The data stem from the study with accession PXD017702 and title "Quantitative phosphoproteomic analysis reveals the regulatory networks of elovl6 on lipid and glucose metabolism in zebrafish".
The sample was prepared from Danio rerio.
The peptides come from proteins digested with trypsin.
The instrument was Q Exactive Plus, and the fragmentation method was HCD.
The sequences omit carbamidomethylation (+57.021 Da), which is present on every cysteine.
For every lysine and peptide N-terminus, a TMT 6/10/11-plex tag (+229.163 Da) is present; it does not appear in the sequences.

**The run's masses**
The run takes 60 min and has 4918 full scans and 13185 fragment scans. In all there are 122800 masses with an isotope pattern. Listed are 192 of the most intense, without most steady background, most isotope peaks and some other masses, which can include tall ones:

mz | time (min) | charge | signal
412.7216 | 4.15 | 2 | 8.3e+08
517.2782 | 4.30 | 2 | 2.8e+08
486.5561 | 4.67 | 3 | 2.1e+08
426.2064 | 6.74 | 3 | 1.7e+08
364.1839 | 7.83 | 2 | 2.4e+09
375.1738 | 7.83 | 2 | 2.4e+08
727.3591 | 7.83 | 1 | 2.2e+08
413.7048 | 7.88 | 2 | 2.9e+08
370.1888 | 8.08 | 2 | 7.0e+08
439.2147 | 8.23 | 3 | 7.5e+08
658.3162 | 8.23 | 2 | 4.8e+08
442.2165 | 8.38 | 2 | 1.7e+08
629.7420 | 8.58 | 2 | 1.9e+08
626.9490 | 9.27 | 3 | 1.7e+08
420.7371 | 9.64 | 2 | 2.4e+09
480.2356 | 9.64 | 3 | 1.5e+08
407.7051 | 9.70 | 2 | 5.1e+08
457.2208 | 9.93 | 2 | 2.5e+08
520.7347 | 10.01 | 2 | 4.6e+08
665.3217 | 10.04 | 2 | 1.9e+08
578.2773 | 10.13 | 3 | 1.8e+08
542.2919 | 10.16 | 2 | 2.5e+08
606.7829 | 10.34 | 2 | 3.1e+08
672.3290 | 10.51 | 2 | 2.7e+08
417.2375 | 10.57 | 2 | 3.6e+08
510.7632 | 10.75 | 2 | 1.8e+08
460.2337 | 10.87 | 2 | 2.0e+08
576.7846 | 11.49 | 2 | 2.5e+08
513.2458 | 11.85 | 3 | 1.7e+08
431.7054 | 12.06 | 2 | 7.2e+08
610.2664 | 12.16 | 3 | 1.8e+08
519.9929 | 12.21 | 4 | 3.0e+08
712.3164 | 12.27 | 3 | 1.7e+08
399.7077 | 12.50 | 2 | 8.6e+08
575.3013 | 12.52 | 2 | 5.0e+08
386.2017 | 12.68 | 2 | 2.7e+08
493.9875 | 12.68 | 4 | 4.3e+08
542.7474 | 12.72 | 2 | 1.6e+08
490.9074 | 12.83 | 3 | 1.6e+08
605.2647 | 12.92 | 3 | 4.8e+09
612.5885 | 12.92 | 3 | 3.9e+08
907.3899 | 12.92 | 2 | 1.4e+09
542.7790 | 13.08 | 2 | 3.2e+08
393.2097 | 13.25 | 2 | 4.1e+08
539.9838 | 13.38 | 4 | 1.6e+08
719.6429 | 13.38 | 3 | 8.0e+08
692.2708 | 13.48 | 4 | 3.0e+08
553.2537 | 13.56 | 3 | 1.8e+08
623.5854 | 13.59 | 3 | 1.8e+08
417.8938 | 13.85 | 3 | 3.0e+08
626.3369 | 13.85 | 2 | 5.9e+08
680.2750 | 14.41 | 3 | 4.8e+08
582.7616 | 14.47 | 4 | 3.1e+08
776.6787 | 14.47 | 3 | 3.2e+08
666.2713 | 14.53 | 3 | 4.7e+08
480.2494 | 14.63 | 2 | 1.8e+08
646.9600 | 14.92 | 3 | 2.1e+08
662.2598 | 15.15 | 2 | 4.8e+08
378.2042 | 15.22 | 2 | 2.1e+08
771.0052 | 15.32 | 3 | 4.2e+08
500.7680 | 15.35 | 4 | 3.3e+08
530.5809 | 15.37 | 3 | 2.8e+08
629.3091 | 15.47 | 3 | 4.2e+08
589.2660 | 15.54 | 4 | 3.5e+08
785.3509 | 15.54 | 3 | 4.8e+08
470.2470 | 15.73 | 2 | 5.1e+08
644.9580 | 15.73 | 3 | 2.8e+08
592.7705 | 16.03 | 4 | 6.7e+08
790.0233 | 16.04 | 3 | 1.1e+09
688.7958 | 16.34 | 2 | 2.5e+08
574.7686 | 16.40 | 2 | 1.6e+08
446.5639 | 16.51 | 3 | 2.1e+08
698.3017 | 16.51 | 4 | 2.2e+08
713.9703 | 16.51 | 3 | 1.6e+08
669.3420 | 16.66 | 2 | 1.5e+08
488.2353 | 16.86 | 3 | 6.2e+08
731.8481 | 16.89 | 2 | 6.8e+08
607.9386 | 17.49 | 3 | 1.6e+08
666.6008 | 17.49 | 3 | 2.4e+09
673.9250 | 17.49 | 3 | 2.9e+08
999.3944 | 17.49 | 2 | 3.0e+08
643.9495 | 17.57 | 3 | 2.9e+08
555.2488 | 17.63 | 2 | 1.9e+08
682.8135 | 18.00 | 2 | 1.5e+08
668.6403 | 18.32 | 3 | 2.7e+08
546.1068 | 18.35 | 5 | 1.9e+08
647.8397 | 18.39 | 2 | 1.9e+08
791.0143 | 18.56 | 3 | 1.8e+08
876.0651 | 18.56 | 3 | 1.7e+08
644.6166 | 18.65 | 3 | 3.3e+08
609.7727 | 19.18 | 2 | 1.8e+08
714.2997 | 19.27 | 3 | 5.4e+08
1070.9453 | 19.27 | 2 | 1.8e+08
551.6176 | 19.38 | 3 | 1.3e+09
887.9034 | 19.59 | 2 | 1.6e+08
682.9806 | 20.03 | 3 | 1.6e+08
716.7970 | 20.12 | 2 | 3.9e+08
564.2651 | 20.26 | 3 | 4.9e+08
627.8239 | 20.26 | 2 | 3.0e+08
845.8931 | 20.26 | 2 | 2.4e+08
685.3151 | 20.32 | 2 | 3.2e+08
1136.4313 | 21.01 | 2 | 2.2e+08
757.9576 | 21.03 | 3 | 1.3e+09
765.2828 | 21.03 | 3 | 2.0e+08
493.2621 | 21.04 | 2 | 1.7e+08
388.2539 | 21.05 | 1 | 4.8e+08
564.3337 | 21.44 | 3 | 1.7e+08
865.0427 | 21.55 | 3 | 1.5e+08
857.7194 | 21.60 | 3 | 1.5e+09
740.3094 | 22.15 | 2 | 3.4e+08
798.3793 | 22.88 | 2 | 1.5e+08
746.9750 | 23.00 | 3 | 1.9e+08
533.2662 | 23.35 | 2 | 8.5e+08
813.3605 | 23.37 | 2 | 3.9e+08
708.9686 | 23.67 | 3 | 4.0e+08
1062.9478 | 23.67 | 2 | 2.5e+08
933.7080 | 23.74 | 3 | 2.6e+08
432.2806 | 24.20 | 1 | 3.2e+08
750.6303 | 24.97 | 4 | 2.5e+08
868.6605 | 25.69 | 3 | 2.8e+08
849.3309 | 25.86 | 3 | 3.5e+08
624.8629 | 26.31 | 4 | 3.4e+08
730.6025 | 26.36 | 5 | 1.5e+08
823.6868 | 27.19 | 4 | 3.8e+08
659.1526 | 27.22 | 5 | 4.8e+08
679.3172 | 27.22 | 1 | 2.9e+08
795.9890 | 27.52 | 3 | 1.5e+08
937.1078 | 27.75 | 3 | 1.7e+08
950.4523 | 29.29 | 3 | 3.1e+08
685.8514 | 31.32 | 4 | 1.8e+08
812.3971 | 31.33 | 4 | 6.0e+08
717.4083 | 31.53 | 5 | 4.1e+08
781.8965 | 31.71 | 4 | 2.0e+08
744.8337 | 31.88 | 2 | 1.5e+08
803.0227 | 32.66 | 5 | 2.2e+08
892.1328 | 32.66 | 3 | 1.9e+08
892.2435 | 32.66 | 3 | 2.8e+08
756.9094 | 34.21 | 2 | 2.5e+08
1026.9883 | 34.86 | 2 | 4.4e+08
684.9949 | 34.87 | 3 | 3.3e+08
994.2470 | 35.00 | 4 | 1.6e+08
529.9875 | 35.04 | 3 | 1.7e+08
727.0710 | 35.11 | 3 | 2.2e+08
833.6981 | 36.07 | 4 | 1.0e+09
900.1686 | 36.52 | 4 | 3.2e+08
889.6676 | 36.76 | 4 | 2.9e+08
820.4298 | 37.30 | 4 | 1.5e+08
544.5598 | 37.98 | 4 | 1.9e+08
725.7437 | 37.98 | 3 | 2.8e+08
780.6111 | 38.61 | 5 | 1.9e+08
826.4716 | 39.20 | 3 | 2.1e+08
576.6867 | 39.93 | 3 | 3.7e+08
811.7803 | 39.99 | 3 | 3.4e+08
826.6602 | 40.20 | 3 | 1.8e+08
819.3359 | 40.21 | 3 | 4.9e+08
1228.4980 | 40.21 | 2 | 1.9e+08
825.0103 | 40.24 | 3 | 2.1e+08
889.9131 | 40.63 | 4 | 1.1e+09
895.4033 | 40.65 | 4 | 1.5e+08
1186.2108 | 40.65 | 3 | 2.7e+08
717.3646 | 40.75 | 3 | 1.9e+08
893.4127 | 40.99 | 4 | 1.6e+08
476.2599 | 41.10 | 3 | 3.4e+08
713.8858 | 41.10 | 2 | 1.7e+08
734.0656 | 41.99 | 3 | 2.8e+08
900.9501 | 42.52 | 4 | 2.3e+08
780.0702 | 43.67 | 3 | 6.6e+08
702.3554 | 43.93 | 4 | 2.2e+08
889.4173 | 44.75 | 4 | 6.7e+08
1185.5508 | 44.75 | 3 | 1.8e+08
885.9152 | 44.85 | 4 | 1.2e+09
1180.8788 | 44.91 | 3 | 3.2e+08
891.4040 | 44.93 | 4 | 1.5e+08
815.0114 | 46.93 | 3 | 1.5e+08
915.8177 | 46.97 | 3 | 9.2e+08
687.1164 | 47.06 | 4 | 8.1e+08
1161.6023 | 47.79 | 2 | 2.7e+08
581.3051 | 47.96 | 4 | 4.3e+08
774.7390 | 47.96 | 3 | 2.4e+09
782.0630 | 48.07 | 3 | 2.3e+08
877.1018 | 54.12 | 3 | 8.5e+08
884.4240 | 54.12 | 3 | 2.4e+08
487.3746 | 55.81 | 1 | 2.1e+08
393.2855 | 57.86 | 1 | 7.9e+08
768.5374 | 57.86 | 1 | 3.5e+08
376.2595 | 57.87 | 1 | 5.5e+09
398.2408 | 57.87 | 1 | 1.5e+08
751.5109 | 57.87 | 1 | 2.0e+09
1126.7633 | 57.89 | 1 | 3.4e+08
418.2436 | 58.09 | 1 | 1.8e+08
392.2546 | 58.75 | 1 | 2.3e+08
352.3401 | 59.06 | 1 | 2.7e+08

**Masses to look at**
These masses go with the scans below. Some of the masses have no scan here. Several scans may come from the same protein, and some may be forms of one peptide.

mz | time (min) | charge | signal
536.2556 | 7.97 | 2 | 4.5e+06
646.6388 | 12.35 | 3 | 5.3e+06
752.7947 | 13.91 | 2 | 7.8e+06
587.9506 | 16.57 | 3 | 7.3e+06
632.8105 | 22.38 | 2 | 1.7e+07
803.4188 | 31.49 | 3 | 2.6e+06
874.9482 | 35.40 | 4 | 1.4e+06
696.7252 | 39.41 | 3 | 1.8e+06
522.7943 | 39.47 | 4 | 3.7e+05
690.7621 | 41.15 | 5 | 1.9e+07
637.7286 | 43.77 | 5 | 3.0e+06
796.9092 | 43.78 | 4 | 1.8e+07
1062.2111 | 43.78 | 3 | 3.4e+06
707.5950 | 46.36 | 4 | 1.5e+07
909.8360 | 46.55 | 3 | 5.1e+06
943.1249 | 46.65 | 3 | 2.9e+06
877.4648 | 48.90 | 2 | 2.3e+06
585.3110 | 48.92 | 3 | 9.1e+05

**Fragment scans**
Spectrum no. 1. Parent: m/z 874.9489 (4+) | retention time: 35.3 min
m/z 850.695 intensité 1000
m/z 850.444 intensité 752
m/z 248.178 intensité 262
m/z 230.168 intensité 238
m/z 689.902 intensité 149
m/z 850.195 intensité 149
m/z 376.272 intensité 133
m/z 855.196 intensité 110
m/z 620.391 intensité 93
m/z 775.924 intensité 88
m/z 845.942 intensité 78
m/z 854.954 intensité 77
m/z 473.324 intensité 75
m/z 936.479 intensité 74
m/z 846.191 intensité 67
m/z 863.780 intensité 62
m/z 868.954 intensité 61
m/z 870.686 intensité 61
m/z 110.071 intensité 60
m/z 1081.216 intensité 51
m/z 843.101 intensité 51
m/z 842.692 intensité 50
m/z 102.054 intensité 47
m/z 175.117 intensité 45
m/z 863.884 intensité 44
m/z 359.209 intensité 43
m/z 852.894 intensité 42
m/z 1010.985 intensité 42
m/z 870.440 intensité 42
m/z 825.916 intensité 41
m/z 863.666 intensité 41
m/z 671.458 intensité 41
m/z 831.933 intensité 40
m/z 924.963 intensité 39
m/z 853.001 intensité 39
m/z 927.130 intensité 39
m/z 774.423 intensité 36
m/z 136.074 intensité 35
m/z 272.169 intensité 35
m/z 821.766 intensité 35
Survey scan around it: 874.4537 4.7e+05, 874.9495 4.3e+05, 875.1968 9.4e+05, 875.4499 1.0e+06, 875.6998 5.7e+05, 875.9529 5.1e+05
Matched peaks: 376.272 -> y1, 620.391 -> y3, 689.902 -> y8++, 775.924 -> y10++, 868.954 -> y12++, 359.209 -> b1, 936.479 -> b6, 774.423 -> b10-H3PO4++, 831.933 -> b11-H3PO4++, 924.963 -> b13-H3PO4++, 1010.985 -> b15-H3PO4++, 850.444 -> parent-H3PO4++++, 870.440 -> parent-H2O++++, 870.686 -> parent-NH3++++, 102.054 -> immonium E, 136.074 -> immonium Y, 230.168 -> intact tag, 850.695 -> parent-H3PO4++++ 13C
Possible peptides:
- ELYVSDKQGS(+79.97)DADGDGSEQKPFK - 80%
- ELYVS(+79.97)DKQGSDADGDGSEQKPFK - 10%
These differ only in where the modification sits.
Protein: Asparagine--tRNA ligase, cytoplasmic (nars1, A0A8N7TDX3)

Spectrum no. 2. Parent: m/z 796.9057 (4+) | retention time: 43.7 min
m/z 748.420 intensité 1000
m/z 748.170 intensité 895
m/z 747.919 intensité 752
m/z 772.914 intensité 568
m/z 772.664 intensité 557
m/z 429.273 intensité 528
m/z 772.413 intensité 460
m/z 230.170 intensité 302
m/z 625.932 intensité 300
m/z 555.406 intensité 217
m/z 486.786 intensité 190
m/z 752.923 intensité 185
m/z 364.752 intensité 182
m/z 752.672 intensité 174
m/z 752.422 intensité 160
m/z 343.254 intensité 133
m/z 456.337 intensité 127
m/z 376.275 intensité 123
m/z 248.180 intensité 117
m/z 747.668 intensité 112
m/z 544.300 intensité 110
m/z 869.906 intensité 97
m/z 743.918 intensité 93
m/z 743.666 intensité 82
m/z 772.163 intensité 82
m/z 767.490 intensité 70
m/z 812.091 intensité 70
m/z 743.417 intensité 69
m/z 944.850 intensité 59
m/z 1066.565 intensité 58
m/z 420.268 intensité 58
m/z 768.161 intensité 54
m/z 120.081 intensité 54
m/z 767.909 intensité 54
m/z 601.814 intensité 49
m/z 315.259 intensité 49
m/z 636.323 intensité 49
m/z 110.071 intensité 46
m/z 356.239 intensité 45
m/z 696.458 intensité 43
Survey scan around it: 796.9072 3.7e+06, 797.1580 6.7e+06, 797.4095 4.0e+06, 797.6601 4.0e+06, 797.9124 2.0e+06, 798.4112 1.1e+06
Matched peaks: 376.275 -> y1, 364.752 -> y4++, 429.273 -> y5++, 486.786 -> y6++, 544.300 -> y7++, 601.814 -> y8++, 343.254 -> b1, 456.337 -> b2, 555.406 -> b3, 625.932 -> b7++, 767.490 -> b10++, 356.239 -> y4-NH3++, 420.268 -> y5-H2O++, 636.323 -> y9-H3PO4++, 315.259 -> a1, 772.413 -> parent-H3PO4++++, 696.458 -> int PQIK, 230.170 -> intact tag, 772.664 -> parent-H3PO4++++ 13C, 772.914 -> parent-H3PO4++++ 13C2
Possible peptides:
- IIVPQIKPADS(+79.97)DS(+79.97)DDDEPVRK - 99%
Protein: Proline-rich mitotic checkpoint control factor (prcc, A3KQS1)

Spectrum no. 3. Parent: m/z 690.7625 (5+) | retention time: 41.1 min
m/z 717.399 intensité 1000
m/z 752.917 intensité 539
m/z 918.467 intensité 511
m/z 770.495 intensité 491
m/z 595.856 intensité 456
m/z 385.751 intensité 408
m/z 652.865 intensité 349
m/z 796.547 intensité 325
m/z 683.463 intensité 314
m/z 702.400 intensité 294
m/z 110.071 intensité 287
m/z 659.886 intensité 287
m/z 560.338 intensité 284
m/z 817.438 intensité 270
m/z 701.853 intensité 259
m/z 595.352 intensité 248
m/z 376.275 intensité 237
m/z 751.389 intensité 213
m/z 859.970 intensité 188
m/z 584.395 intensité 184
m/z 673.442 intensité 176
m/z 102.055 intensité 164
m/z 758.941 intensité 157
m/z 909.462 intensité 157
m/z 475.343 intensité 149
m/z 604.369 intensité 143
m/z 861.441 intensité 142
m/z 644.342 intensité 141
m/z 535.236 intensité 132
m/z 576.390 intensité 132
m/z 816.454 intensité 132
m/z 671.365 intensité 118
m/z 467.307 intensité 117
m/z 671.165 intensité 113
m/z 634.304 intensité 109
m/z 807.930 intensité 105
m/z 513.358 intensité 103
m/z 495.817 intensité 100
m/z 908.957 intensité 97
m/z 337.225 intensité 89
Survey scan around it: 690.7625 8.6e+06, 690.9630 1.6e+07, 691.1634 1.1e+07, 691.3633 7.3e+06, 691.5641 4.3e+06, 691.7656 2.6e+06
Matched peaks: 376.275 -> y1, 475.343 -> y2, 576.390 -> y3, 673.442 -> y4, 337.225 -> y4++, 770.495 -> y5, 385.751 -> y5++, 644.342 -> y9++, 701.853 -> y10++, 751.389 -> y11++, 807.930 -> y12++, 908.957 -> y14++, 513.358 -> b3, 584.395 -> b4, 683.463 -> b5, 796.547 -> b6, 467.307 -> b7++, 495.817 -> b8++, 560.338 -> b9++, 595.856 -> b10++, 659.886 -> b11++, 717.399 -> b12++, 752.917 -> b13++, 817.438 -> b14++, 918.467 -> b16++, 595.352 -> y9-H3PO4++, 652.865 -> y10-H3PO4++, 702.400 -> y11-H3PO4++, 758.941 -> y12-H3PO4++, 816.454 -> y13-H3PO4++, 859.970 -> y14-H3PO4++, 909.462 -> b16-H2O++, 671.165 -> parent-H3PO4^5, 102.055 -> immonium E, 110.071 -> immonium H, 671.365 -> parent-H3PO4^5 13C
Possible peptides:
- LGIAVIHGEAQDAESDLVDGRHS(+79.97)PPTVK - 99%
Protein: Phosphoribosyl pyrophosphate synthase-associated protein 2 (prpsap2, Q803V2)

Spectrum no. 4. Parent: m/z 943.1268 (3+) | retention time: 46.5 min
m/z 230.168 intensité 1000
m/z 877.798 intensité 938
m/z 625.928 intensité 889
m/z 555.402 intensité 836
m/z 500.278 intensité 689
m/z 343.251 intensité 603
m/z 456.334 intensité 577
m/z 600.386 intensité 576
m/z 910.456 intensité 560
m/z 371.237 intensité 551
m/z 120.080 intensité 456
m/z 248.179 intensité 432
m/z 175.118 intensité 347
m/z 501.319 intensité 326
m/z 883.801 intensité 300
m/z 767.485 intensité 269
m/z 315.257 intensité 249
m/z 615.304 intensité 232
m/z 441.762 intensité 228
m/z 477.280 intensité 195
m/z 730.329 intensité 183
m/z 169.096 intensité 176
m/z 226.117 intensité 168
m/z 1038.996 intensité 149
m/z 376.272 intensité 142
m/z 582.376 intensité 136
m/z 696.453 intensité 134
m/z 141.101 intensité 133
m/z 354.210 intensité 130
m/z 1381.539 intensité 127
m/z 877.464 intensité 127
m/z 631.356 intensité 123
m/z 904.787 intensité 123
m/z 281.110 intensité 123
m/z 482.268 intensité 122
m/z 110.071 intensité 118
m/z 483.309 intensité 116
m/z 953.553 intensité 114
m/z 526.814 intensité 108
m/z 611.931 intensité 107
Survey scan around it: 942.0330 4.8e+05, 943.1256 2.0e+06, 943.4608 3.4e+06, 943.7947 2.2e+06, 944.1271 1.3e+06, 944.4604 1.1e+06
Relative to scan 2, this peptide measures about 357.24 Da lighter. Shared peaks include that scan's b1, b2, b3, b7++ and b10++.
Matched peaks: 175.118 -> y1, 371.237 -> y3, 500.278 -> y4, 615.304 -> y5, 730.329 -> y6, 343.251 -> b1, 456.334 -> b2, 555.402 -> b3, 625.928 -> b7++, 767.485 -> b10++, 354.210 -> y3-NH3, 482.268 -> y4-H2O, 315.257 -> a1, 910.456 -> parent-H3PO4+++, 141.101 -> int PA-CO, 169.096 -> int PA, 226.117 -> int PQ, 696.453 -> int PQIK, 230.168 -> intact tag
Possible peptides:
- IIVPQIKPADS(+79.97)DS(+79.97)DDDEPVR - 99%
Protein: Proline-rich mitotic checkpoint control factor (prcc, A3KQS1)

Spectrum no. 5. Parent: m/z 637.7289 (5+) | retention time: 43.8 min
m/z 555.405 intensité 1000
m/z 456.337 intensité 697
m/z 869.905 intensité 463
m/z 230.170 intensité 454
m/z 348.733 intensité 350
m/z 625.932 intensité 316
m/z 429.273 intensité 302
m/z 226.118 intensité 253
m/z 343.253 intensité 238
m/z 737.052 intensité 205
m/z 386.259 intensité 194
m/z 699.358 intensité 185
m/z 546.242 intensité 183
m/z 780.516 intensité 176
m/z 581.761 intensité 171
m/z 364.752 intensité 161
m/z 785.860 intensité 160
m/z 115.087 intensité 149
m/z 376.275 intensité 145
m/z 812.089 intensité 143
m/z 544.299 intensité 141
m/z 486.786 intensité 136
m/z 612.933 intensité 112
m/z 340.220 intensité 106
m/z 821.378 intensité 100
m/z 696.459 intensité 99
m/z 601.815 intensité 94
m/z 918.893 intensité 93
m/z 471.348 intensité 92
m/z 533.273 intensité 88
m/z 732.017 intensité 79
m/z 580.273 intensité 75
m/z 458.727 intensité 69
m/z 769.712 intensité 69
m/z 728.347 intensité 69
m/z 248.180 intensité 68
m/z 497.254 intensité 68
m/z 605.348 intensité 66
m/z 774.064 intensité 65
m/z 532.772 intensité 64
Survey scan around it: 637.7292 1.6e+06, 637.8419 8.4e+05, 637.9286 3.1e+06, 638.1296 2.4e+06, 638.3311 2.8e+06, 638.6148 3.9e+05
The same neutral mass as scan 2, in a different charge state and at about the same time. Recurring here: that scan's b3, b7++, y1, y4++, y5++, y6++, y7++ and y8++.
Matched peaks: 376.275 -> y1, 364.752 -> y4++, 429.273 -> y5++, 486.786 -> y6++, 544.299 -> y7++, 601.815 -> y8++, 343.253 -> b1, 456.337 -> b2, 555.405 -> b3, 780.516 -> b5, 625.932 -> b7++, 918.893 -> y14-H3PO4++, 226.118 -> int PQ, 471.348 -> int IK, 696.459 -> int PQIK, 230.170 -> intact tag
Possible peptides:
- IIVPQIKPADS(+79.97)DS(+79.97)DDDEPVRK - 99%
Protein: Proline-rich mitotic checkpoint control factor (prcc, A3KQS1)

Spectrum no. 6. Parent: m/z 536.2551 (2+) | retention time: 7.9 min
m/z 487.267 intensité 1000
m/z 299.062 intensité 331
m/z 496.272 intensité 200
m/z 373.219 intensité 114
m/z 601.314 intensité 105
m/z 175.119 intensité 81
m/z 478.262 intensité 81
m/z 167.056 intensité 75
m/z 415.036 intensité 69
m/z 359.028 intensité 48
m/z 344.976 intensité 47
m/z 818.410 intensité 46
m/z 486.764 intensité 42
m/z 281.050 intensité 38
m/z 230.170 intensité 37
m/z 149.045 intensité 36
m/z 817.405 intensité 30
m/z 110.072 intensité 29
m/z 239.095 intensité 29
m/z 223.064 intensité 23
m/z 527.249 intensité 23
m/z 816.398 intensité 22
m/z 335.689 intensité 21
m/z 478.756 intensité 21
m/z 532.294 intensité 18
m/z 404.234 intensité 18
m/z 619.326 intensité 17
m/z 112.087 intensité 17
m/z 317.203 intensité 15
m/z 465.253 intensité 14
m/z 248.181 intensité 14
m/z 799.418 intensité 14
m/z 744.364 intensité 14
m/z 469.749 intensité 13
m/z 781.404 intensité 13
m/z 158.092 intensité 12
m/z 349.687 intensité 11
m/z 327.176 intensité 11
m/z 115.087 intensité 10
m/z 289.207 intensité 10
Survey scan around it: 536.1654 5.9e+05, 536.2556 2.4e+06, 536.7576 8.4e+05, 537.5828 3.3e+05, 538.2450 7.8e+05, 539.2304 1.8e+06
Matched peaks: 175.119 -> y1, 373.219 -> y3, 317.203 -> b1, 404.234 -> b2, 532.294 -> b3, 158.092 -> y1-NH3, 601.314 -> b4-H3PO4, 799.418 -> b6-H3PO4, 289.207 -> a1, 487.267 -> parent-H3PO4++, 527.249 -> parent-H2O++, 112.087 -> immonium R-NH3, 230.170 -> intact tag
Possible peptides:
- SSQS(+79.97)PTR - 50%
Protein: Uncharacterized protein wu:fi75a02 isoform X1 (wu:fi75a02, A0A8M9PLH6), if the peptide is right

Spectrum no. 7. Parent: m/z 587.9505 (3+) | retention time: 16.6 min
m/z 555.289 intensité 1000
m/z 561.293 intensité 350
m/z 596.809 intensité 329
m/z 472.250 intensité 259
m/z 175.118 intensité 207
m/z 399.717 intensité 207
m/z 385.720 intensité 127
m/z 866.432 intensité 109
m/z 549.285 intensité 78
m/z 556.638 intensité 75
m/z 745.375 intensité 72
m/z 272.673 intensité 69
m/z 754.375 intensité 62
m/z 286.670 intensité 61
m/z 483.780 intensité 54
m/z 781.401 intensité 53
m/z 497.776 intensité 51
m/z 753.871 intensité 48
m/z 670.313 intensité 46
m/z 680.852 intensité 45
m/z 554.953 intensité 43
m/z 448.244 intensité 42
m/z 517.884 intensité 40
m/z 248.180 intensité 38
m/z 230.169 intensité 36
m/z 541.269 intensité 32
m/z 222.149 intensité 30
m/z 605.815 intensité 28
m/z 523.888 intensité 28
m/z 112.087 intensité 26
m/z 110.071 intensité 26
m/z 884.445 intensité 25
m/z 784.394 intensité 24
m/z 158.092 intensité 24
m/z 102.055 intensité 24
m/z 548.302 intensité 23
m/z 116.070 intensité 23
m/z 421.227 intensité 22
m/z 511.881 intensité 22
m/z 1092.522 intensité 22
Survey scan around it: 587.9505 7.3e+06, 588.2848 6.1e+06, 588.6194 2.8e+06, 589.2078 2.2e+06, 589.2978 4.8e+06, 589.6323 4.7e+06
Matched peaks: 175.118 -> y1, 472.250 -> y4, 222.149 -> b2++, 286.670 -> b3++, 399.717 -> b5++, 448.244 -> b6++, 497.776 -> b7++, 158.092 -> y1-NH3, 541.269 -> y5-H3PO4, 670.313 -> y6-H3PO4, 866.432 -> y8-H3PO4, 1092.522 -> y10-H3PO4, 781.401 -> b5-NH3, 596.809 -> b9-H3PO4++, 680.852 -> b11-H3PO4++, 745.375 -> b12-H3PO4++, 555.289 -> parent-H3PO4+++, 102.055 -> immonium E, 112.087 -> immonium R-NH3, 230.169 -> intact tag
Possible peptides:
- GREPEPVES(+79.97)PAER - 99%
Protein: Protein CASC3 (casc3, Q1ECZ4)

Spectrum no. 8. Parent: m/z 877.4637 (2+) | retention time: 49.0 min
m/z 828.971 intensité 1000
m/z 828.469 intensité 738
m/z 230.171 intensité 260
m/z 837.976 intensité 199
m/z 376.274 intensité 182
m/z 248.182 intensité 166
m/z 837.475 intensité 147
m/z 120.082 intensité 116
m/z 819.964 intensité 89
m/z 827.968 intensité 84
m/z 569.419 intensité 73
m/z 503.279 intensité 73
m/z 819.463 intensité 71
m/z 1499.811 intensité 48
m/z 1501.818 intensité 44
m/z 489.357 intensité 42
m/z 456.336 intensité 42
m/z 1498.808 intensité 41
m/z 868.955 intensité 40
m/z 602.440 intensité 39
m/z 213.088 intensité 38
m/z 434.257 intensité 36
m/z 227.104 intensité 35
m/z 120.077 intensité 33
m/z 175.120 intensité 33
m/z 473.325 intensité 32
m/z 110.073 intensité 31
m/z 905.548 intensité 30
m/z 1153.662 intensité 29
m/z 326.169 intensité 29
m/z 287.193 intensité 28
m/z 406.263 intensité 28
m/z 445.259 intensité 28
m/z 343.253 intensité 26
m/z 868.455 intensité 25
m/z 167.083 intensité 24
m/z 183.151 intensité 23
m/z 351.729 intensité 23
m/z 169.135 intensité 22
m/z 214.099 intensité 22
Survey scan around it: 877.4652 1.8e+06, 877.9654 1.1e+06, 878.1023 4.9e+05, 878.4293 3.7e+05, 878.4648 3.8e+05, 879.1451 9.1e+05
Matched peaks: 376.274 -> y1, 489.357 -> y2, 602.440 -> y3, 905.548 -> y6, 1153.662 -> y8, 287.193 -> b1, 434.257 -> b2, 503.279 -> b3-H3PO4, 406.263 -> a2, 828.469 -> parent-H3PO4++, 868.455 -> parent-H2O++, 120.082 -> immonium F, 828.971 -> parent-H3PO4++ 13C, 868.955 -> parent-H2O++ 13C
Possible peptides:
- GFS(+79.97)FTSSELLK - 98%
Protein: Protein kinase C (prkcha, B1H1I7)

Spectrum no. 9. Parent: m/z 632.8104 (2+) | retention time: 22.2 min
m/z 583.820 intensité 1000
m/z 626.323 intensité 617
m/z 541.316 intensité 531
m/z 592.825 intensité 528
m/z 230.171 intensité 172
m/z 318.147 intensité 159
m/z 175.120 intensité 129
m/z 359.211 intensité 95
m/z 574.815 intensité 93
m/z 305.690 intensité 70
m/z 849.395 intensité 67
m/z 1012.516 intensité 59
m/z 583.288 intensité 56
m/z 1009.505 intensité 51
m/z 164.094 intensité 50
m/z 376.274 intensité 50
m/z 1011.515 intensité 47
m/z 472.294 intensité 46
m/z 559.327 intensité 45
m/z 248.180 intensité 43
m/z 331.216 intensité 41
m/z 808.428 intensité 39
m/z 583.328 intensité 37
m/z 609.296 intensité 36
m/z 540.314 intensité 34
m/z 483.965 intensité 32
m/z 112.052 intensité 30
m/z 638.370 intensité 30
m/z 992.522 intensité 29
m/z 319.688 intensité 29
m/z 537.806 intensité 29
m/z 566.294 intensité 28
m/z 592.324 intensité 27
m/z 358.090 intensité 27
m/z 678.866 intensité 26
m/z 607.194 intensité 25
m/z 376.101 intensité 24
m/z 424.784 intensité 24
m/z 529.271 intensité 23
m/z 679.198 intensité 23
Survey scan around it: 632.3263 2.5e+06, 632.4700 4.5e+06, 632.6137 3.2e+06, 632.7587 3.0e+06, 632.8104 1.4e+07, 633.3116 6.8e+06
Matched peaks: 175.120 -> y1, 529.271 -> y4, 626.323 -> y5, 359.211 -> b1, 472.294 -> b2, 609.296 -> y5-NH3, 808.428 -> y7-H3PO4, 541.316 -> b3-H3PO4, 638.370 -> b4-H3PO4, 992.522 -> b7-H3PO4, 331.216 -> a1, 583.820 -> parent-H3PO4++, 230.171 -> intact tag
Possible peptides:
- ELS(+79.97)PPQER - 90%
Protein: Protein CASC3 (casc3, Q1ECZ4)

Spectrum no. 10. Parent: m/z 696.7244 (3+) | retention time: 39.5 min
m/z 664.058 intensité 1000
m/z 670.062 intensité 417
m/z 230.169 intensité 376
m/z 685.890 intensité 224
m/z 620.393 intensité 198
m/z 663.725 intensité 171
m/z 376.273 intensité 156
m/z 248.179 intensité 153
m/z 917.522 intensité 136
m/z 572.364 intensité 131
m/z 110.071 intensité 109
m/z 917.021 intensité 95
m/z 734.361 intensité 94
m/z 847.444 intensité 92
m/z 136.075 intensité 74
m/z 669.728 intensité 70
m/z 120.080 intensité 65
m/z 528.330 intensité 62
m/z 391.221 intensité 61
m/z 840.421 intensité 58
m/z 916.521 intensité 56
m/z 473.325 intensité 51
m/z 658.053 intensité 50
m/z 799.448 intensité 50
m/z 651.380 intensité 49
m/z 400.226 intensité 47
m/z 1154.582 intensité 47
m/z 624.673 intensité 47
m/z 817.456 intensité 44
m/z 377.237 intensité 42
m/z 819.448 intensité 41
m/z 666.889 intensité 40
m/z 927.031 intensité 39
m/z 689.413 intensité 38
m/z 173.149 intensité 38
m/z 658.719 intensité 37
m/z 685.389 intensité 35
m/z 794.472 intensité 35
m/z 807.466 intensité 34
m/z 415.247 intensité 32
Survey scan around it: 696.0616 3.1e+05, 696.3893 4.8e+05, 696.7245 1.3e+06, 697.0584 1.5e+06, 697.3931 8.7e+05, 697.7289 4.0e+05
Matched peaks: 376.273 -> y1, 620.393 -> y3, 377.237 -> b1, 734.361 -> b5, 847.444 -> b6, 651.380 -> b8++, 689.413 -> y4-H3PO4, 572.364 -> y6-H3PO4++, 807.466 -> y11-H3PO4++, 685.890 -> b9-H3PO4++, 819.448 -> a6, 664.058 -> parent-H3PO4+++, 120.080 -> immonium F, 230.169 -> intact tag
Possible peptides:
- FGGENIPKS(+79.97)PFK - 99%
Protein: Filamin-B isoform X1 (flnba, A0AC58GU10)

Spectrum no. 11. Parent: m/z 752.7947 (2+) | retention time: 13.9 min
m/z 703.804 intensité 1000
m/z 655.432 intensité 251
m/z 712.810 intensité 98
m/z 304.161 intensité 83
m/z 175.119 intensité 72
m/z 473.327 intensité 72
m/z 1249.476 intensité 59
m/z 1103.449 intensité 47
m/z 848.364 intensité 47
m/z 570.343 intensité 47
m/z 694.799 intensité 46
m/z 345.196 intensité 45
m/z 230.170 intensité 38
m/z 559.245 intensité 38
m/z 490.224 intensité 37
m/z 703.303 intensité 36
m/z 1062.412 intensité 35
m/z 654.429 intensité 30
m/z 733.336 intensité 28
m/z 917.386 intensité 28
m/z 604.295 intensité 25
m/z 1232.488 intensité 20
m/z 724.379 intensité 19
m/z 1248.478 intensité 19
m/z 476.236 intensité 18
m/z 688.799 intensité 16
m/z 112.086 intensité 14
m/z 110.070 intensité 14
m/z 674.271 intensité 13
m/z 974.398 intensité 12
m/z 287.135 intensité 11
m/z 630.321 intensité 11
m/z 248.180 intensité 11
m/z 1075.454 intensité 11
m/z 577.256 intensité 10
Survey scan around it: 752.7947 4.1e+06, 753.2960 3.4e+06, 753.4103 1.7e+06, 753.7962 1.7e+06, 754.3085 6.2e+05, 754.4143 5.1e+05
Matched peaks: 175.119 -> y1, 304.161 -> y2, 490.224 -> y4, 345.196 -> b1, 476.236 -> b2, 604.295 -> b3, 733.336 -> b4, 848.364 -> b5, 287.135 -> y2-NH3, 559.245 -> y5-H3PO4, 674.271 -> y6-H3PO4, 1062.412 -> y9-H3PO4, 917.386 -> b6-H3PO4, 974.398 -> b7-H3PO4, 1103.449 -> b8-H3PO4, 1232.488 -> b9-H3PO4, 703.804 -> parent-H3PO4++, 112.086 -> immonium R-NH3, 230.170 -> intact tag
Possible peptides:
- DMQEDS(+79.97)GEER - 99%
Protein: RNA polymerase II-associated factor 1 homolog (paf1, Q4U0S5)

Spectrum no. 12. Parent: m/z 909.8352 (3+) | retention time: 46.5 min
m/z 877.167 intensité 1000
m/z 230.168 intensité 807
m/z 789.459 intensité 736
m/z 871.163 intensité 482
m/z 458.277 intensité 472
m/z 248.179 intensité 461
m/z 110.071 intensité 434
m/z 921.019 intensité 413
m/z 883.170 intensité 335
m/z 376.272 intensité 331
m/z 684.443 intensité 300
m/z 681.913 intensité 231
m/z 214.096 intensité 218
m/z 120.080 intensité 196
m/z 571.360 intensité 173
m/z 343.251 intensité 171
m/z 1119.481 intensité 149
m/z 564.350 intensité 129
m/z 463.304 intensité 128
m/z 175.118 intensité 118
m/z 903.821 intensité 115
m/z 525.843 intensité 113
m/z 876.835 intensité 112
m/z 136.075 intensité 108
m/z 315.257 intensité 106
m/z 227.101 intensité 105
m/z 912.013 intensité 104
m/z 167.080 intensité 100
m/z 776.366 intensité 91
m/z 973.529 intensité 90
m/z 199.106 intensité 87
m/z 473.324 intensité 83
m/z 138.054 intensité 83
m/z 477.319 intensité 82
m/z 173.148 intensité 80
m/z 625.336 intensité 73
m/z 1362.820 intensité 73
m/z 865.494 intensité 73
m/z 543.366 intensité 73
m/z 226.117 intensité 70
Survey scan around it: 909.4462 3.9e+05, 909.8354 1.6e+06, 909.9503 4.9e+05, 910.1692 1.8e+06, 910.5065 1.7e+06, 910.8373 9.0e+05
Matched peaks: 376.272 -> y1, 463.304 -> y2, 564.350 -> y3, 789.459 -> y6, 343.251 -> b1, 458.277 -> b2, 571.360 -> b3, 684.443 -> b4, 525.843 -> b7++, 1362.820 -> b10, 681.913 -> b10++, 973.529 -> y18-H3PO4++, 921.019 -> b16-H3PO4++, 315.257 -> a1, 543.366 -> a3, 877.167 -> parent-H3PO4+++, 903.821 -> parent-H2O+++, 199.106 -> int PT, 226.117 -> int PGA, 230.168 -> intact tag
Possible peptides:
- LDLLPLRPTNPPGASS(+79.97)PGATSK - 80%
- LDLLPLRPTNPPGAS(+79.97)SPGATSK - 10%
These differ only in where the modification sits.
Protein: E3 ubiquitin-protein ligase CBL (cbl, Q5U376)

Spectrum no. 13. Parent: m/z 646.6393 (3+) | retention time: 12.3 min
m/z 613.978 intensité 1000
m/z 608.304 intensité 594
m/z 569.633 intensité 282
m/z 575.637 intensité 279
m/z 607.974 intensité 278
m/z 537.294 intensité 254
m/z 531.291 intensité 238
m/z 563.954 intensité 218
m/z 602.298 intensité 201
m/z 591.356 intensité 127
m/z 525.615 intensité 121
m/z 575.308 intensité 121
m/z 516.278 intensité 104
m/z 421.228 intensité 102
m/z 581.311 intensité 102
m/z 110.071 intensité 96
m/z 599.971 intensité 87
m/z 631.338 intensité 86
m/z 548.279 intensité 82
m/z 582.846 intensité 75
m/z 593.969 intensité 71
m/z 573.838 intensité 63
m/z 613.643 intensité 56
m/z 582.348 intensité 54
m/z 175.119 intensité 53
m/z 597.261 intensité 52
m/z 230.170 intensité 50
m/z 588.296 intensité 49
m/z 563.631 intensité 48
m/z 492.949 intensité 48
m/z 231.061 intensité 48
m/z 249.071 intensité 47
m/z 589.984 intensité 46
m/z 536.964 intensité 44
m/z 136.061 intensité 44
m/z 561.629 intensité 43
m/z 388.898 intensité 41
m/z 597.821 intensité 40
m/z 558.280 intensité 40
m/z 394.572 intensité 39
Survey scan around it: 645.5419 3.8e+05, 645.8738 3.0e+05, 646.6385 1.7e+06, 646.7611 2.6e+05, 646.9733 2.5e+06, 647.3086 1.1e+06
Matched peaks: 249.071 -> y2, 631.338 -> b8++, 231.061 -> y2-H2O, 582.348 -> b8-H3PO4++, 613.978 -> parent-H3PO4+++, 230.170 -> intact tag, 582.846 -> b8-H3PO4++ 13C
Possible peptides:
- RIT(+79.97)RRPGDGQQDDD - 60%
Protein: Twinfilin-1a isoform X1 (twf1a, A0AC58IUJ5), if the peptide is right

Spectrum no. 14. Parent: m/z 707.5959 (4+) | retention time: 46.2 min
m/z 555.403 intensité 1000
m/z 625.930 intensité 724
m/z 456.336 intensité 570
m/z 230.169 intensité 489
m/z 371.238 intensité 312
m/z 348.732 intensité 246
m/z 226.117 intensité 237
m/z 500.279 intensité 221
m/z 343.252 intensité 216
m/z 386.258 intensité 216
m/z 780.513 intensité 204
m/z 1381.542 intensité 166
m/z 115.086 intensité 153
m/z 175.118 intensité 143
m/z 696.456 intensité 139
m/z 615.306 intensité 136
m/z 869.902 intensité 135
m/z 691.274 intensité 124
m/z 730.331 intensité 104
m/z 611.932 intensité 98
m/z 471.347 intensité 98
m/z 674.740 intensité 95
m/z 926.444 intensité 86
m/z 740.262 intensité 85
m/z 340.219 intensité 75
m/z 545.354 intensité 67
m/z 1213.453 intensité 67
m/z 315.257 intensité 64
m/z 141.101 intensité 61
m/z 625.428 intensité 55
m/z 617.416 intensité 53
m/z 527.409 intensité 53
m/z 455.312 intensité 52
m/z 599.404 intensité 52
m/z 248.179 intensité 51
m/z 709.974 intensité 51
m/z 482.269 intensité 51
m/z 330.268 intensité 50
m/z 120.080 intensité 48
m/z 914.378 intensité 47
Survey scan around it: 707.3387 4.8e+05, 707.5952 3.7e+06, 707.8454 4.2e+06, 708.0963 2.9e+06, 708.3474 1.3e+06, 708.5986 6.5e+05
The same neutral mass as scan 4, in a different charge state and at about the same time. Shared peaks include that scan's b2, b3, b7++, y1, y3, y4, y5 and y6.
Matched peaks: 175.118 -> y1, 371.238 -> y3, 500.279 -> y4, 615.306 -> y5, 730.331 -> y6, 343.252 -> b1, 456.336 -> b2, 555.403 -> b3, 780.513 -> b5, 625.930 -> b7++, 709.974 -> b9++, 482.269 -> y4-H2O, 914.378 -> y8-H3PO4, 740.262 -> y13-H3PO4++, 617.416 -> b7-NH3++, 315.257 -> a1, 527.409 -> a3, 226.117 -> int PQ, 455.312 -> int KP, 471.347 -> int IK, 599.404 -> int QIK, 696.456 -> int PQIK, 230.169 -> intact tag
Possible peptides:
- IIVPQIKPADS(+79.97)DS(+79.97)DDDEPVR - 99%
Protein: Proline-rich mitotic checkpoint control factor (prcc, A3KQS1)

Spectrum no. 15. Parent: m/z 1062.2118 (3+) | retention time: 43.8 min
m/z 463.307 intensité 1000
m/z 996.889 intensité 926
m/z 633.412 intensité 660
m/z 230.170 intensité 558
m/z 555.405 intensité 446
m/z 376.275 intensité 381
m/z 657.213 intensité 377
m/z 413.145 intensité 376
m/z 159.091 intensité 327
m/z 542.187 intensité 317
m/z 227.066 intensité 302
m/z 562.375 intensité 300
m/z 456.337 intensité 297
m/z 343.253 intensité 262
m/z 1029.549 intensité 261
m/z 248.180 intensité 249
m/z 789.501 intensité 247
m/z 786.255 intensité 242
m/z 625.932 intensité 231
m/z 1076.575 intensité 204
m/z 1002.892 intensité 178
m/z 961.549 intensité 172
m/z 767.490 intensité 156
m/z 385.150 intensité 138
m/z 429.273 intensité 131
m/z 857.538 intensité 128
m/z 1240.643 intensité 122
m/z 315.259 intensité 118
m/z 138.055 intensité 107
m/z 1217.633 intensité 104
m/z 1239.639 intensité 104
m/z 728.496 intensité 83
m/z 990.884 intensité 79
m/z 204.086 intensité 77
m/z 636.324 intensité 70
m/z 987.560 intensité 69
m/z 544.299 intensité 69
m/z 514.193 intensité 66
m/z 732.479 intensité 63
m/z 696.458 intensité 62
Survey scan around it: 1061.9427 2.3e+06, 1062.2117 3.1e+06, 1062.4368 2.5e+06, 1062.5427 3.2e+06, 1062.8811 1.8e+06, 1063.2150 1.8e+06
Same neutral mass as scan 5, at another charge and at about the same time. The peaks in common include scan 5's b1, b2, b3, b7++, y1, y5++ and y7++.
Matched peaks: 376.275 -> y1, 728.496 -> y4, 857.538 -> y5, 429.273 -> y5++, 544.299 -> y7++, 343.253 -> b1, 456.337 -> b2, 555.405 -> b3, 625.932 -> b7++, 767.490 -> b10++, 636.324 -> y9-H3PO4++, 315.259 -> a1, 1029.549 -> parent-H3PO4+++, 696.458 -> int PQIK, 230.170 -> intact tag
Possible peptides:
- IIVPQIKPADS(+79.97)DS(+79.97)DDDEPVRK - 99%
Protein: Proline-rich mitotic checkpoint control factor (prcc, A3KQS1)

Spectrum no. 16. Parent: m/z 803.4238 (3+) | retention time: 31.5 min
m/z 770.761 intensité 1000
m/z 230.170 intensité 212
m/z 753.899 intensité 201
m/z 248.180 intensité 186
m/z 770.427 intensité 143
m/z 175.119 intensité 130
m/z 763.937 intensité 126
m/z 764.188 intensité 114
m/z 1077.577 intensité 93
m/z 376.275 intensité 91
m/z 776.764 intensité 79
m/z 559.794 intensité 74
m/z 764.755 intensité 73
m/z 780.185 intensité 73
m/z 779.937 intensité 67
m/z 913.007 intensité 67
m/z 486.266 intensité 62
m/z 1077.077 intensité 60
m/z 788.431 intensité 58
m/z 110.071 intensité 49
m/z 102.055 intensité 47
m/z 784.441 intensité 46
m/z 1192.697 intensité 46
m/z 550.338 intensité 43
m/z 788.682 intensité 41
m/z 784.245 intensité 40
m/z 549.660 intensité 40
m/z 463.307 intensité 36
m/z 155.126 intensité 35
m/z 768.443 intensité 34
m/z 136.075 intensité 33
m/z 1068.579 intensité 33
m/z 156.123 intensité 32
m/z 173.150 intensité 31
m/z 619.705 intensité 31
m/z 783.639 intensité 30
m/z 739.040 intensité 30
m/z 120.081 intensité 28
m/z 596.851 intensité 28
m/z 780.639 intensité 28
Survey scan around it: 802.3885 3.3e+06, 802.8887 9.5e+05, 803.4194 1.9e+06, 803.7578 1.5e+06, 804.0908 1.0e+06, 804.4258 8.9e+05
Matched peaks: 175.119 -> y1, 1192.697 -> b6, 596.851 -> b6++, 913.007 -> b9++, 486.266 -> y4-H3PO4, 559.794 -> y7-H3PO4++, 1068.579 -> b12-H3PO4++, 770.761 -> parent-H3PO4+++, 102.055 -> immonium E, 120.081 -> immonium F, 230.170 -> intact tag
Possible peptides:
- FKETIDKCDS(+79.97)LER - 90%
Protein: BRCA1-associated protein (brap, Q6DGJ4)

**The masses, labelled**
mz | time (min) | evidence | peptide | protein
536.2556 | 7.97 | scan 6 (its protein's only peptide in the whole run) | SSQS(+79.97)PTR (only a guess) | wu:fi75a02, if the peptide is right (rests on one peptide)
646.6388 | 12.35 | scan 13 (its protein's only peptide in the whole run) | RIT(+79.97)RRPGDGQQDDD (uncertain) | twf1a, if the peptide is right (rests on one peptide)
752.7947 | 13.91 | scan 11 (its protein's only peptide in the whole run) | DMQEDS(+79.97)GEER | paf1 (rests on one peptide)
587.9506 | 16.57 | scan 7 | GREPEPVES(+79.97)PAER | casc3
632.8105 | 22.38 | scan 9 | ELS(+79.97)PPQER | casc3
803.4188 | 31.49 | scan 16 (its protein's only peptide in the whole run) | FKETIDKCDS(+79.97)LER | brap (rests on one peptide)
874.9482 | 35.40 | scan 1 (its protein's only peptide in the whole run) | ELYVSDKQGS(+79.97)DADGDGSEQKPFK (site uncertain) | nars1 (rests on one peptide)
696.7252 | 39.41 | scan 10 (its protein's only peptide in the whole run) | FGGENIPKS(+79.97)PFK | flnba (rests on one peptide)
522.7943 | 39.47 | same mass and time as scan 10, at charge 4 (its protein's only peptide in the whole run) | FGGENIPKS(+79.97)PFK | flnba (rests on one peptide)
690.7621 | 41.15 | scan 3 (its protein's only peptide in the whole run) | LGIAVIHGEAQDAESDLVDGRHS(+79.97)PPTVK | prpsap2 (rests on one peptide)
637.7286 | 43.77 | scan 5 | IIVPQIKPADS(+79.97)DS(+79.97)DDDEPVRK | prcc
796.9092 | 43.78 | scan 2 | IIVPQIKPADS(+79.97)DS(+79.97)DDDEPVRK | prcc
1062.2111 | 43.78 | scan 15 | IIVPQIKPADS(+79.97)DS(+79.97)DDDEPVRK | prcc
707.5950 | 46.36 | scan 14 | IIVPQIKPADS(+79.97)DS(+79.97)DDDEPVR | prcc
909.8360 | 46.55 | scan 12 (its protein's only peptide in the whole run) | LDLLPLRPTNPPGASS(+79.97)PGATSK (site uncertain) | cbl (rests on one peptide)
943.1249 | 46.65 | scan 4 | IIVPQIKPADS(+79.97)DS(+79.97)DDDEPVR | prcc
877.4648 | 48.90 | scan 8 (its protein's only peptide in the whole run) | GFS(+79.97)FTSSELLK | prkcha (rests on one peptide)
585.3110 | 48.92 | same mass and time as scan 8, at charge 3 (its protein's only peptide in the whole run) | GFS(+79.97)FTSSELLK | prkcha (rests on one peptide)

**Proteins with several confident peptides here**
- Scans 2, 4, 5, 14 and 15: 2 peptides of Proline-rich mitotic checkpoint control factor (prcc, A3KQS1). These scans cover residues 75-95 of its 392 residues.
- Scans 7 and 9: 2 peptides of Protein CASC3 (casc3, Q1ECZ4). These scans cover residues 39-51 and 444-451 of its 754 residues.